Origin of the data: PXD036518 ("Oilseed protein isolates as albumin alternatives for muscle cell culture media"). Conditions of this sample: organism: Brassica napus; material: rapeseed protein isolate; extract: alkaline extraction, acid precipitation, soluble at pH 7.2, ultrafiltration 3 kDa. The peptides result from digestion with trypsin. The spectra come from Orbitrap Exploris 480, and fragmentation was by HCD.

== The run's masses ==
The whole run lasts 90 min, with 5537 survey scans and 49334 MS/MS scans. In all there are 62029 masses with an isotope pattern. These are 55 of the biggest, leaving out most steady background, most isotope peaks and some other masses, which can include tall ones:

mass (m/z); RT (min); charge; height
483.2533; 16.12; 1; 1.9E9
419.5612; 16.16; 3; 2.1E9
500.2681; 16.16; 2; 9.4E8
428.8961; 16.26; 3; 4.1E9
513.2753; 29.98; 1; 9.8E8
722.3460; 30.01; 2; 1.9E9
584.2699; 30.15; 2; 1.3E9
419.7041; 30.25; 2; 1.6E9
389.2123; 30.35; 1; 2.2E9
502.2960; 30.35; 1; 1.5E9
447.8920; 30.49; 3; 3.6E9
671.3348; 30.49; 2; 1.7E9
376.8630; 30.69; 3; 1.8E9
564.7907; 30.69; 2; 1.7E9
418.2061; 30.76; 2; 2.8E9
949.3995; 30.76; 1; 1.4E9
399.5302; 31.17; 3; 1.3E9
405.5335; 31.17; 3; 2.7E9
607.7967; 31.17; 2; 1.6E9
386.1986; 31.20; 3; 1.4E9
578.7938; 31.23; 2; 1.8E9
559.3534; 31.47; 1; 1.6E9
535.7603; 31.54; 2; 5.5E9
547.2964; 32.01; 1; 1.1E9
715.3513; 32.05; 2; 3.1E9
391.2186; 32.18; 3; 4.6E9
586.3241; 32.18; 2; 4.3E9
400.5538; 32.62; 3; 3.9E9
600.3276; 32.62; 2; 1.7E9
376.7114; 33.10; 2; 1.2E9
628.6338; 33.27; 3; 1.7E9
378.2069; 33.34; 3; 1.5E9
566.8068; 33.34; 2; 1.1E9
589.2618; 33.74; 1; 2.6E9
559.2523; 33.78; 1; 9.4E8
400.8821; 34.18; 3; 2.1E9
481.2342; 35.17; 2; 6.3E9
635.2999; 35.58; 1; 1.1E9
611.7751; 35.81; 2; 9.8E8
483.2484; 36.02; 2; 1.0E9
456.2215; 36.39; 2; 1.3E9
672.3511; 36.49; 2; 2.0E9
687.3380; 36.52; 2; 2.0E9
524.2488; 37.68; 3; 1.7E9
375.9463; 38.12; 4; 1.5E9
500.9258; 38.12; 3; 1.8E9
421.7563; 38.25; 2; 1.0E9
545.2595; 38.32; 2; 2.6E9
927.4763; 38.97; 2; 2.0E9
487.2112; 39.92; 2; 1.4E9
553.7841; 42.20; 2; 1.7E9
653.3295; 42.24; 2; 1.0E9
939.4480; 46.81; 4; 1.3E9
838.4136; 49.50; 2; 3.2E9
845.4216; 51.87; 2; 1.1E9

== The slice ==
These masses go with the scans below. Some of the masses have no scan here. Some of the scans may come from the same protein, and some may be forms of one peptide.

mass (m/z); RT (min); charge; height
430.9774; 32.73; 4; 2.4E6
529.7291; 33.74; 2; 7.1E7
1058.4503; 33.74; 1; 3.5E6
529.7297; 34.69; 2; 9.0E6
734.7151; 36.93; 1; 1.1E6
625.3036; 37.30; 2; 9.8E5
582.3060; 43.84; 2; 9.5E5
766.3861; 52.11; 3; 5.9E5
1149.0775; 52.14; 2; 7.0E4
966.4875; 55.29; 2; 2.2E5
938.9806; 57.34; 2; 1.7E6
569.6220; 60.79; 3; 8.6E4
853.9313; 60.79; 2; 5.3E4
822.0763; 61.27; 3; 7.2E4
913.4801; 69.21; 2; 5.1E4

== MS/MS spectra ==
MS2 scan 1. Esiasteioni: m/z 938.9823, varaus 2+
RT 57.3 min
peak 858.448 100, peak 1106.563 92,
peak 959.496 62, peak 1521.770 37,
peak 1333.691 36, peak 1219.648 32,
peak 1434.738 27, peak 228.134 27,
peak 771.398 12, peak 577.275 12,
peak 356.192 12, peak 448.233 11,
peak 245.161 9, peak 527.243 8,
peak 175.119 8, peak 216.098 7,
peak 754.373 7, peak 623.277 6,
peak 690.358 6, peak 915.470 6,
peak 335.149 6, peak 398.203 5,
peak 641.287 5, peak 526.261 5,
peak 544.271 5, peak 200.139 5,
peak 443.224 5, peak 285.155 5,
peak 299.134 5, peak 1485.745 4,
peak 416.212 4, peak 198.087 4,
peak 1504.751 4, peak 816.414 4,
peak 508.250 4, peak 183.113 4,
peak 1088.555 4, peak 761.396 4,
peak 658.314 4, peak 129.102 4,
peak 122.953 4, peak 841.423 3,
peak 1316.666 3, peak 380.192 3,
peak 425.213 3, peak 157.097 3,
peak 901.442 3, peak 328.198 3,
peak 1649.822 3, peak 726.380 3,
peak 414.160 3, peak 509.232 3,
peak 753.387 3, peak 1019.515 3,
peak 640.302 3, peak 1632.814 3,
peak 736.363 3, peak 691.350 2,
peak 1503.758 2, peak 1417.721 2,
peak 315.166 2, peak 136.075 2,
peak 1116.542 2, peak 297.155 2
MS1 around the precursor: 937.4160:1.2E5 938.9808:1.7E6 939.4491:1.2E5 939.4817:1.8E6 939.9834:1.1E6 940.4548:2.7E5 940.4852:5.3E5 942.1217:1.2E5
Explained peaks: y1 = 175.119, y2 = 335.149, y3 = 448.233, y4 = 577.275, y5 = 690.358, y6 = 761.396, y7 = 858.448, y8 = 959.496, y9 = 1106.563, y10 = 1219.648, y11 = 1333.691, y12 = 1434.738, y13 = 1521.770, y14 = 1649.822, b3 = 228.134, b4 = 356.192, b5 = 443.224, b6 = 544.271, b7 = 658.314, b8 = 771.398, b10 = 1019.515, y7-NH3 = 841.423, y9-H2O = 1088.555, y11-NH3 = 1316.666, y12-NH3 = 1417.721, y13-H2O = 1503.758, y13-NH3 = 1504.751, y14-NH3 = 1632.814, y14-H2O²⁺ = 816.414, b5-H2O = 425.213, b6-H2O = 526.261, b6-NH3 = 527.243, b7-H2O = 640.302, b7-NH3 = 641.287, b8-H2O = 753.387, b8-NH3 = 754.373, b9-NH3 = 901.442, a3 = 200.139, a4 = 328.198, int GV-CO = 129.102, int GV = 157.097, int QS-H2O = 198.087, int QS = 216.098, int GVQ = 285.155, int VQS-H2O = 297.155, int VQS = 315.166, int VQST = 416.212
Candidate: AGVQSTNLFTPALELC[+57.0215]R (prob. 0.99)
Source protein: hypothetical protein (DARMORV10_C08P33840.1, A0A816UT61)

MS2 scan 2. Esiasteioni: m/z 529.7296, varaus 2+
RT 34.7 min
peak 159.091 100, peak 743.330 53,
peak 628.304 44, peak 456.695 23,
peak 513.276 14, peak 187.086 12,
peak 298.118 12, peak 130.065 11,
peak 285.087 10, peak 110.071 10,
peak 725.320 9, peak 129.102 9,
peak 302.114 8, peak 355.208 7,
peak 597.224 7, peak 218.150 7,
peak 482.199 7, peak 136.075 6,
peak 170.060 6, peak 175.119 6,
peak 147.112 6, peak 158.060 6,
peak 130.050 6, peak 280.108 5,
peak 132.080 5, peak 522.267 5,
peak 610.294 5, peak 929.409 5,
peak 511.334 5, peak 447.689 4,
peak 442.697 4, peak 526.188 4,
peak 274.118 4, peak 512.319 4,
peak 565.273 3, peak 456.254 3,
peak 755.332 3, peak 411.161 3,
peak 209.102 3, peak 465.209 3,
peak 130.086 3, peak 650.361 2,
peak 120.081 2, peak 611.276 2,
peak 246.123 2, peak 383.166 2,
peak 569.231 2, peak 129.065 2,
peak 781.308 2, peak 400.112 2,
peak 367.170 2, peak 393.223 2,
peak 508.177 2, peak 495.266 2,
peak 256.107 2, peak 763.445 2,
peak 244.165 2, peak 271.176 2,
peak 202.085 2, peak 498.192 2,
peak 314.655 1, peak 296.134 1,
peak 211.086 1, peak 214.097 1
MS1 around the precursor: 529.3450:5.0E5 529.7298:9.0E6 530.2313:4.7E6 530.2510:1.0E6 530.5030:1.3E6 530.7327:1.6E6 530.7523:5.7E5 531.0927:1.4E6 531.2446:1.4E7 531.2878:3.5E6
Explained peaks: y1 = 147.112, y2 = 218.150, y3 = 355.208, y4 = 456.254, y5 = 513.276, y6 = 628.304, y6²⁺ = 314.655, y7 = 743.330, y8 = 929.409, y8²⁺ = 465.209, b1 = 130.050, y1-H2O = 129.102, y1-NH3 = 130.086, y5-H2O = 495.266, y6-H2O = 610.294, y6-NH3 = 611.276, y7-H2O = 725.320, y8-NH3²⁺ = 456.695, b2-H2O = 298.118, int HA = 209.102, int WD-CO = 274.118, int GTH = 296.134, int WD = 302.114, int GTHA = 367.170, int DGTH = 411.161, imm. H = 110.071, imm. W = 159.091
Candidate: [+42.0106]-SWDDGTHAK (prob. 0.99)
Source protein: Jacalin-type lectin domain-containing protein (HID58_070512, A0ABQ7YZ06)

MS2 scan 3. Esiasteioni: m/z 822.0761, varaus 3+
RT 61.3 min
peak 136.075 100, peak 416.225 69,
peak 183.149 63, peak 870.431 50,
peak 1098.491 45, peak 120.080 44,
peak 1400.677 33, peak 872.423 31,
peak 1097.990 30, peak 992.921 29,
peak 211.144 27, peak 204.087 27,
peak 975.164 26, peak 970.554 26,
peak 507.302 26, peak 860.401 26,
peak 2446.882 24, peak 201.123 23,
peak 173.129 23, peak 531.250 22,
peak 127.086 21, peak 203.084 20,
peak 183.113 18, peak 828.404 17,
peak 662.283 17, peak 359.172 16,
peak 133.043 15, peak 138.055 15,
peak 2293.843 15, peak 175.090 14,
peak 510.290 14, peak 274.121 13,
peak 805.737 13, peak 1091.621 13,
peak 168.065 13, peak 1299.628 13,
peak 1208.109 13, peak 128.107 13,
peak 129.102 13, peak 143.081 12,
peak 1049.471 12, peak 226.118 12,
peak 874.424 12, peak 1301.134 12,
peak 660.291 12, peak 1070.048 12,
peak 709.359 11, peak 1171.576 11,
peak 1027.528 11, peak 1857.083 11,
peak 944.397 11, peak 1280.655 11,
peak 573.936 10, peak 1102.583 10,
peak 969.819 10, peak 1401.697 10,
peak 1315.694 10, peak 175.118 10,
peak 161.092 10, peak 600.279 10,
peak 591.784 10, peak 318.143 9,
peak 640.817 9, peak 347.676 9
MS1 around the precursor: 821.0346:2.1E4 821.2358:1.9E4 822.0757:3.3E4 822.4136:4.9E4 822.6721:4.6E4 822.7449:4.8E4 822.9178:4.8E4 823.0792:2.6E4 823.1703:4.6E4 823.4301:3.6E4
Explained peaks: no assignments
Candidate: no confident match

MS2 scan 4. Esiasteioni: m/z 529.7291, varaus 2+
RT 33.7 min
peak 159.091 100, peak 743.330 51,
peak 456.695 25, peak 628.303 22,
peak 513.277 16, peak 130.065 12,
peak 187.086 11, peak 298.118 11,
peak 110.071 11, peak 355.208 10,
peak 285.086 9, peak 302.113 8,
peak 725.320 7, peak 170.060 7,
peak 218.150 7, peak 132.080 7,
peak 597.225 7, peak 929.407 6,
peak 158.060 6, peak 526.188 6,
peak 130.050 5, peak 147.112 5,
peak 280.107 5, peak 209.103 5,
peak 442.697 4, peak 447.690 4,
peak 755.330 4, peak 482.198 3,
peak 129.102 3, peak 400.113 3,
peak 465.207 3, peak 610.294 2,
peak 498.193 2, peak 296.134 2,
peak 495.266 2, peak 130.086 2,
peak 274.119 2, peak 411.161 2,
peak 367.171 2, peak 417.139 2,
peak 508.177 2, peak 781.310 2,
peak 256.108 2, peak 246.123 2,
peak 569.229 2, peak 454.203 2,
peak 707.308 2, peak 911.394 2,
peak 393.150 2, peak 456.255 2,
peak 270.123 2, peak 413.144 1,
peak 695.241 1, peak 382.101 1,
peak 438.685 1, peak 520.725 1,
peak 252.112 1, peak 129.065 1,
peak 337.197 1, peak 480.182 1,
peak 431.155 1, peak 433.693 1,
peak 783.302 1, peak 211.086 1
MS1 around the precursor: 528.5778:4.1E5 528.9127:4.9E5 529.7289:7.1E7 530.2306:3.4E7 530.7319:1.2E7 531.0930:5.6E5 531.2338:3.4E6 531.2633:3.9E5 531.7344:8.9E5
Same precursor as scan 2. The peaks in common include that scan's y2, y3, y4, y5, y6, y7, y8 and y8²⁺.
Explained peaks: y1 = 147.112, y2 = 218.150, y3 = 355.208, y4 = 456.255, y5 = 513.277, y6 = 628.303, y7 = 743.330, y8 = 929.407, y8²⁺ = 465.207, b1 = 130.050, b3 = 431.155, y1-H2O = 129.102, y1-NH3 = 130.086, y3-H2O = 337.197, y5-H2O = 495.266, y6-H2O = 610.294, y7-H2O = 725.320, y8-H2O = 911.394, y8-NH3²⁺ = 456.695, b2-H2O = 298.118, b3-H2O = 413.144, prec-H2O²⁺ = 520.725, int HA = 209.103, int WD-CO = 274.119, int GTH = 296.134, int WD = 302.113, int GTHA = 367.171, int DGTH = 411.161, int WDD = 417.139, imm. H = 110.071, imm. W = 159.091
Candidate: [+42.0106]-SWDDGTHAK (prob. 0.99)
Source protein: Jacalin-type lectin domain-containing protein (HID58_070512, A0ABQ7YZ06)

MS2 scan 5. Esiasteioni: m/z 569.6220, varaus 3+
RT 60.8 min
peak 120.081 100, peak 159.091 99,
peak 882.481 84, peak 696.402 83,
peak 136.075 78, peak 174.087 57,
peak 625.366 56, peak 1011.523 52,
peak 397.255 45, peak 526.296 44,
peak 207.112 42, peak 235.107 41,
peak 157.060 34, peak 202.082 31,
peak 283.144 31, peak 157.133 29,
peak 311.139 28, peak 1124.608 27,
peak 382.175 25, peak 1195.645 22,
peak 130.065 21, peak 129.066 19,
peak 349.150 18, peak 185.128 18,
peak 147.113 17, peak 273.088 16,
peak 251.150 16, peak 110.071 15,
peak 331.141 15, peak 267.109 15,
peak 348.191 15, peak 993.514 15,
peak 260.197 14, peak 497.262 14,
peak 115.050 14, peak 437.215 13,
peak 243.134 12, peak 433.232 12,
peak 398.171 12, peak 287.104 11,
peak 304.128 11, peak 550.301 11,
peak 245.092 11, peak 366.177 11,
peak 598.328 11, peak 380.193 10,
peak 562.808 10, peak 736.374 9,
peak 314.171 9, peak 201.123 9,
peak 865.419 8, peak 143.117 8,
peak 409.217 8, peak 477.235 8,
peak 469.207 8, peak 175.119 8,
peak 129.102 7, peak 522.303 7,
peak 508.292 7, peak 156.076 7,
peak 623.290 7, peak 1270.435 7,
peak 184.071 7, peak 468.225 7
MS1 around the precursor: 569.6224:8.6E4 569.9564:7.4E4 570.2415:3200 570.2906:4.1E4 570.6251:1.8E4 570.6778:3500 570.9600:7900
Explained peaks: y1 = 147.113, y2 = 260.197, y3 = 397.255, y4 = 526.296, y5 = 625.366, y6 = 696.402, y7 = 882.481, y8 = 1011.523, y9 = 1124.608, y9²⁺ = 562.808, y10 = 1195.645, y10²⁺ = 598.328, b2 = 202.082, b3 = 349.150, y1-H2O = 129.102, y4-H2O = 508.292, y7-NH3²⁺ = 433.232, y8-H2O = 993.514, y8-H2O²⁺ = 497.262, b2-H2O = 184.071, b3-H2O = 331.141, a2 = 174.087, int AL-CO = 157.133, int AL = 185.128, int SF-CO = 207.112, int SF = 235.107, int LE = 243.134, int HL = 251.150, int EH = 267.109, int FY-CO = 283.144, int FY = 311.139, int ALE = 314.171, int YAL = 348.191, int VEH = 366.177, int EHL = 380.193, int FYA = 382.175, int SFY = 398.171, int AVEH = 437.215, int SFYA = 469.207, int YALE = 477.235, imm. H = 110.071, imm. F = 120.081, imm. Y = 136.075, imm. W = 159.091
Candidate: NSFYALEWAVEHLK (prob. 0.99)
Source protein: hypothetical protein (DARMORV10_C08P33840.1, A0A816UT61)

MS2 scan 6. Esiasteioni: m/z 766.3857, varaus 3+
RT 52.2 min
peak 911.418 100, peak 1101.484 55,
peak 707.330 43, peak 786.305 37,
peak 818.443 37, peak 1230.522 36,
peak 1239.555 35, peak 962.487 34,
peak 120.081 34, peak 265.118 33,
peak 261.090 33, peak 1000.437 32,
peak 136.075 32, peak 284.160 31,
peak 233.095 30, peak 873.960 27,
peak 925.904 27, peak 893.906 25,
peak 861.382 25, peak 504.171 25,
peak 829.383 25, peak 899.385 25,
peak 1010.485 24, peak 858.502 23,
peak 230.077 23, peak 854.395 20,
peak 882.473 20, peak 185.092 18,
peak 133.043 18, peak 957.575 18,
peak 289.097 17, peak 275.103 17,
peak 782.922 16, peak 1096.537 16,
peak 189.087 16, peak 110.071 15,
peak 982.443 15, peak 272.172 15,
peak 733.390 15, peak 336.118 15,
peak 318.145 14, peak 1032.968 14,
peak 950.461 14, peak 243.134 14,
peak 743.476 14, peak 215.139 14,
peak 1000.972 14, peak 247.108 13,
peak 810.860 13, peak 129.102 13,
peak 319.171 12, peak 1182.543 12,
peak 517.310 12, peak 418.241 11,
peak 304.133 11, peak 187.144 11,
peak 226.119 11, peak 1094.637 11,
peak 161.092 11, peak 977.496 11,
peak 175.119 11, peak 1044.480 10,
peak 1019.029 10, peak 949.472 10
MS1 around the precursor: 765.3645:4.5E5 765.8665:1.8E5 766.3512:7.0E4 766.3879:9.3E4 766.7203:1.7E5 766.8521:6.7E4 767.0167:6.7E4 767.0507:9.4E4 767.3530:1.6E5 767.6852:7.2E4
Explained peaks: y1 = 175.119, y3 = 319.171, y4 = 418.241, y5 = 517.310, y7 = 743.476, y8 = 858.502, y9 = 957.575, y10 = 1094.637, y13²⁺ = 733.390, y14²⁺ = 782.922, y15²⁺ = 818.443, y16²⁺ = 882.473, y17²⁺ = 962.487, y18²⁺ = 1019.029, b2 = 261.090, y16-NH3²⁺ = 873.960, a2 = 233.095, imm. H = 110.071, imm. C(cam) = 133.043
Candidate: EMIC[+57.0215]QAVEQNHVDLLVVGSR (prob. 0.99)
Source protein: hypothetical protein (DARMORV10_C08P33840.1, A0A816UT61)

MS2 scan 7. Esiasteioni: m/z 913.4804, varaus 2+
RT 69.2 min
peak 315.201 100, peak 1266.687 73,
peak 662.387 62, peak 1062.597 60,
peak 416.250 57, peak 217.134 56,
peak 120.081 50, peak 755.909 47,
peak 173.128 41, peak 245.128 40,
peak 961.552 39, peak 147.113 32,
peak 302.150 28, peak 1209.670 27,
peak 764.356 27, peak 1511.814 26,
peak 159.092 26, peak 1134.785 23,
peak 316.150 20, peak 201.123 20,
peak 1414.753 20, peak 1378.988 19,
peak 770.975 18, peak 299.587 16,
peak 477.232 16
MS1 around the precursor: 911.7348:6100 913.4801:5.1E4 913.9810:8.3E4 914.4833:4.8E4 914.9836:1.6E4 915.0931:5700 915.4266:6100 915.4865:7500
Explained peaks: y1 = 147.113, y3 = 315.201, y4 = 416.250, y6 = 662.387, y8 = 961.552, y9 = 1062.597, y10 = 1209.670, y11 = 1266.687, y13²⁺ = 755.909, b2 = 201.123, b3 = 316.150, b7 = 764.356, a2 = 173.128, int PF-CO = 217.134, int PF = 245.128, int PFG = 302.150, imm. F = 120.081, imm. W = 159.092
Candidate: VTDPFGFTWIFVTPAK (prob. 0.99)
Source protein: hypothetical protein (DARMORV10_A09P04540.1, A0A816NKH0)

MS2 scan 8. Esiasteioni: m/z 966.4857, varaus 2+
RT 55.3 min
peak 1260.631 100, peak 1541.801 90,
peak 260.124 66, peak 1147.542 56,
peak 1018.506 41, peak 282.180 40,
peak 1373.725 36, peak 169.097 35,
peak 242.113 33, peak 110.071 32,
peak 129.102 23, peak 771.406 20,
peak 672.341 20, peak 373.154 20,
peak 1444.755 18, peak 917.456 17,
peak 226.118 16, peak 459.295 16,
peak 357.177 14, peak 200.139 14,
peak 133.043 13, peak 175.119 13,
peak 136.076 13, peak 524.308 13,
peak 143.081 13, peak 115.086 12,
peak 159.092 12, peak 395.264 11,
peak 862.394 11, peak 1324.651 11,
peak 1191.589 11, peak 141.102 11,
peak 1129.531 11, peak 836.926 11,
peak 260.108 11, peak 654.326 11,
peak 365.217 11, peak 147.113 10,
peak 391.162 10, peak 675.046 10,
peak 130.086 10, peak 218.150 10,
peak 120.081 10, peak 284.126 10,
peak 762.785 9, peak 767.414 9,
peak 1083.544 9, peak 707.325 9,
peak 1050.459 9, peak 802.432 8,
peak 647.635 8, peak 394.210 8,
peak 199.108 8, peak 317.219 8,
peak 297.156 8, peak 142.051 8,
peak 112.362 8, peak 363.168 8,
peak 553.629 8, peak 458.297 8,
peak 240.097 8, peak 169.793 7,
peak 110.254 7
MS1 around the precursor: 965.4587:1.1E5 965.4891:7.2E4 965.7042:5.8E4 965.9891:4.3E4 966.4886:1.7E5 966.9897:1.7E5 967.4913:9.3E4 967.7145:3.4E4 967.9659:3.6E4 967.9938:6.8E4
Explained peaks: y1 = 147.113, y2 = 218.150, y3 = 317.219, y5 = 459.295, y8 = 802.432, y9 = 917.456, y10 = 1018.506, y11 = 1147.542, y12 = 1260.631, y13 = 1373.725, y14 = 1444.755, y15 = 1541.801, y15²⁺ = 771.406, y16²⁺ = 836.926, b3 = 260.124, b4 = 391.162, b7 = 672.341, y1-H2O = 129.102, y1-NH3 = 130.086, y2-H2O = 200.139, y11-H2O = 1129.531, b3-H2O = 242.113, b4-H2O = 373.154, b7-H2O = 654.326, b8-H2O = 767.414, a4 = 363.168, int AA-CO = 115.086, int PA-CO = 141.102, int AA = 143.081, int PA = 169.097, int PAI = 282.180, int PAIL = 395.264, int PAILE = 524.308
Candidate: TGTMPAILETDDVEAAVAK (prob. 0.99)
Source protein: hypothetical protein (DARMORV10_A09P04540.1, A0A816NKH0)

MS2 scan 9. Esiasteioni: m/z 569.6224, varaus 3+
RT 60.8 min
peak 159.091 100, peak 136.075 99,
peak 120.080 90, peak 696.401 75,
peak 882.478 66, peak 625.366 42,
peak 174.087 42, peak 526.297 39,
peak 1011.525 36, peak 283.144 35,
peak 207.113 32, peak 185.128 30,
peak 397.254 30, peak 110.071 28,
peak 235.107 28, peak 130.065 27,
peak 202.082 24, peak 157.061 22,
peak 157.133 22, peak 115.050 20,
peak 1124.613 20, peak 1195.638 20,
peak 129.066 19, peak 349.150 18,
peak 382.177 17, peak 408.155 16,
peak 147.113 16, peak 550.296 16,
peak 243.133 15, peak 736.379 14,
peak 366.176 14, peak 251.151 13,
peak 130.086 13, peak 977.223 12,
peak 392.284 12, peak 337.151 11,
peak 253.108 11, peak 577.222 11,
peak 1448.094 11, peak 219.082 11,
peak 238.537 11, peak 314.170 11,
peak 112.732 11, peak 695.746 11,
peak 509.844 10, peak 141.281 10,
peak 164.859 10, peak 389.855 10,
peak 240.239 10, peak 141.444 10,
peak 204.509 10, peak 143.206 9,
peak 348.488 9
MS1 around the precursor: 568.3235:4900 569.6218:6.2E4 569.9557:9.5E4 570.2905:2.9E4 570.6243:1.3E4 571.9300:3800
Same precursor as scan 5 and at about the same time. The peaks in common include scan 5's y3, y4, y5, y6, y7, y8, y9 and y10.
Explained peaks: y1 = 147.113, y3 = 397.254, y4 = 526.297, y5 = 625.366, y6 = 696.401, y7 = 882.478, y8 = 1011.525, y9 = 1124.613, y10 = 1195.638, b2 = 202.082, b3 = 349.150, y1-NH3 = 130.086, a2 = 174.087, int AL-CO = 157.133, int AL = 185.128, int SF-CO = 207.113, int SF = 235.107, int LE = 243.133, int HL = 251.151, int ALE = 314.170, int VEH = 366.176, int FYA = 382.177, imm. H = 110.071, imm. F = 120.080, imm. Y = 136.075, imm. W = 159.091
Candidate: NSFYALEWAVEHLK (prob. 0.99)
Source protein: hypothetical protein (DARMORV10_C08P33840.1, A0A816UT61)

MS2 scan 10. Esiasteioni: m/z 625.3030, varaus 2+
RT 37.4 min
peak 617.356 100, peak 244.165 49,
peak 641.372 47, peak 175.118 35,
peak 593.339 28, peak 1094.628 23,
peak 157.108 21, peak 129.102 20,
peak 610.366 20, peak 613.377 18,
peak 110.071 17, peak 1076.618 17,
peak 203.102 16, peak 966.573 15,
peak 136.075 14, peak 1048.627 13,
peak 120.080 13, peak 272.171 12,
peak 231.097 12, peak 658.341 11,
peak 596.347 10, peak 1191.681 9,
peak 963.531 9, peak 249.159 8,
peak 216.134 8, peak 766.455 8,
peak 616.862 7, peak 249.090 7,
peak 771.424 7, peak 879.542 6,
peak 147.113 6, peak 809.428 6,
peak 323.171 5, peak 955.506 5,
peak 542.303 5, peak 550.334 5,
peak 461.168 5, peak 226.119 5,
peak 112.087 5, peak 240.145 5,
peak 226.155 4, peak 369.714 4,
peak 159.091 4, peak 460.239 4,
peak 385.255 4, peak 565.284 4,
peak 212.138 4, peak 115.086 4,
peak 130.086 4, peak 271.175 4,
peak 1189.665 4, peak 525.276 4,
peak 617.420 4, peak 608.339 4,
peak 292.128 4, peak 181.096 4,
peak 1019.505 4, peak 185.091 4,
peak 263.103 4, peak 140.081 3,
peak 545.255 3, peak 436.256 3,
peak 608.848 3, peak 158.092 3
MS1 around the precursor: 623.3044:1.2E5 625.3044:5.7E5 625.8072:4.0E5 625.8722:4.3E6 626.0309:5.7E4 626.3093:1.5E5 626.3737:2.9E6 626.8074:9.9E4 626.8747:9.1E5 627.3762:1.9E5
Explained peaks: y1 = 147.113, y2 = 244.165, y5 = 545.255, y6 = 658.341, y7 = 771.424, y9 = 1019.505, b2 = 231.097, y1-H2O = 129.102, y1-NH3 = 130.086, y2-H2O = 226.155, y9-CH4SO = 955.506, b4-H2O = 461.168, a2 = 203.102
Candidate: TETM[+15.9949]ILEGDPK (prob. 0.99)
Source protein: hypothetical protein (DARMORV10_C08P33840.1, A0A816UT61)

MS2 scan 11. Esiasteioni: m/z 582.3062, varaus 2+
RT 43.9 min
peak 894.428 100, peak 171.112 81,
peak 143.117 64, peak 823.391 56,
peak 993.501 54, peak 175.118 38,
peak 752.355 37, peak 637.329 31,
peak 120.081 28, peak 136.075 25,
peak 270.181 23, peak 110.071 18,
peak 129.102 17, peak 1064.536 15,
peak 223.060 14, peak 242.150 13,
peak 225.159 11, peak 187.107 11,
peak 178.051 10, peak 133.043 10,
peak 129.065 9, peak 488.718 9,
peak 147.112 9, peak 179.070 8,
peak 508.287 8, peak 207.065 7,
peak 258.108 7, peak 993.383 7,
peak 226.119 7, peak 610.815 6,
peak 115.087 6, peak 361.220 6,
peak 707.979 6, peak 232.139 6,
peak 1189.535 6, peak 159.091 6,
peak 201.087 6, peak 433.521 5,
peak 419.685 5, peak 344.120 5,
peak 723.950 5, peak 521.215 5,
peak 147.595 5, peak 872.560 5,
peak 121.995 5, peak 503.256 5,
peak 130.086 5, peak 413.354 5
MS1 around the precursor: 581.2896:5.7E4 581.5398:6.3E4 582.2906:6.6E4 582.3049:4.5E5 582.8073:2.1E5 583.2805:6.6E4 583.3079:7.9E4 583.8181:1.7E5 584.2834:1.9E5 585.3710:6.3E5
Explained peaks: y1 = 175.118, y3 = 361.220, y4 = 508.287, y5 = 637.329, y6 = 752.355, y7 = 823.391, y8 = 894.428, y9 = 993.501, y10 = 1064.536, b2 = 171.112, b3 = 270.181, a2 = 143.117, int SV = 187.107, int AVA = 242.150, int AAD = 258.108, imm. F = 120.081
Candidate: VAVAADEFSVR (prob. 0.99)
Source protein: a variant or close relative of Jacalin-type lectin domain-containing protein (HID58_070512, A0ABQ7YZ06)

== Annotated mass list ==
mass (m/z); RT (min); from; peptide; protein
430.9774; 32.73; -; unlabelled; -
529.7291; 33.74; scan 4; [+42.0106]-SWDDGTHAK; Jacalin-type lectin domain-containing protein (A0ABQ7YZ06)
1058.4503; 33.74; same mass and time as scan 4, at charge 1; [+42.0106]-SWDDGTHAK; Jacalin-type lectin domain-containing protein (A0ABQ7YZ06)
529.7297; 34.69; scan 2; [+42.0106]-SWDDGTHAK; Jacalin-type lectin domain-containing protein (A0ABQ7YZ06)
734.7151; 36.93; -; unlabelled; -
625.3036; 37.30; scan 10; TETM[+15.9949]ILEGDPK; hypothetical protein (A0A816UT61)
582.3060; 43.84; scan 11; VAVAADEFSVR; a variant or close relative of Jacalin-type lectin domain-containing protein (A0ABQ7YZ06)
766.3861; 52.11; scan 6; EMIC[+57.0215]QAVEQNHVDLLVVGSR; hypothetical protein (A0A816UT61)
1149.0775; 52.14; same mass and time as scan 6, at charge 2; EMIC[+57.0215]QAVEQNHVDLLVVGSR; hypothetical protein (A0A816UT61)
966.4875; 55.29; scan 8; TGTMPAILETDDVEAAVAK; hypothetical protein (A0A816NKH0)
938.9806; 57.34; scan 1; AGVQSTNLFTPALELC[+57.0215]R; hypothetical protein (A0A816UT61)
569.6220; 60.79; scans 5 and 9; NSFYALEWAVEHLK; hypothetical protein (A0A816UT61)
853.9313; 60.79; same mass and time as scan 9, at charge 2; NSFYALEWAVEHLK; hypothetical protein (A0A816UT61)
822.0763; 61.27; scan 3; unlabelled; -
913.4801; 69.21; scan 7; VTDPFGFTWIFVTPAK; hypothetical protein (A0A816NKH0)

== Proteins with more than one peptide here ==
- Scans 1, 5, 6, 9 and 10: 4 peptides of hypothetical protein (DARMORV10_C08P33840.1, A0A816UT61). These scans cover residues 40-53, 94-110 and 123-153 of its 191 residues.
- Scans 2, 4 and 11: 2 peptides of Jacalin-type lectin domain-containing protein (HID58_070512, A0ABQ7YZ06) or of its close relatives.
- Scans 7 and 8: 2 peptides of hypothetical protein (DARMORV10_A09P04540.1, A0A816NKH0). These scans cover residues 98-116 and 137-152 of its 162 residues.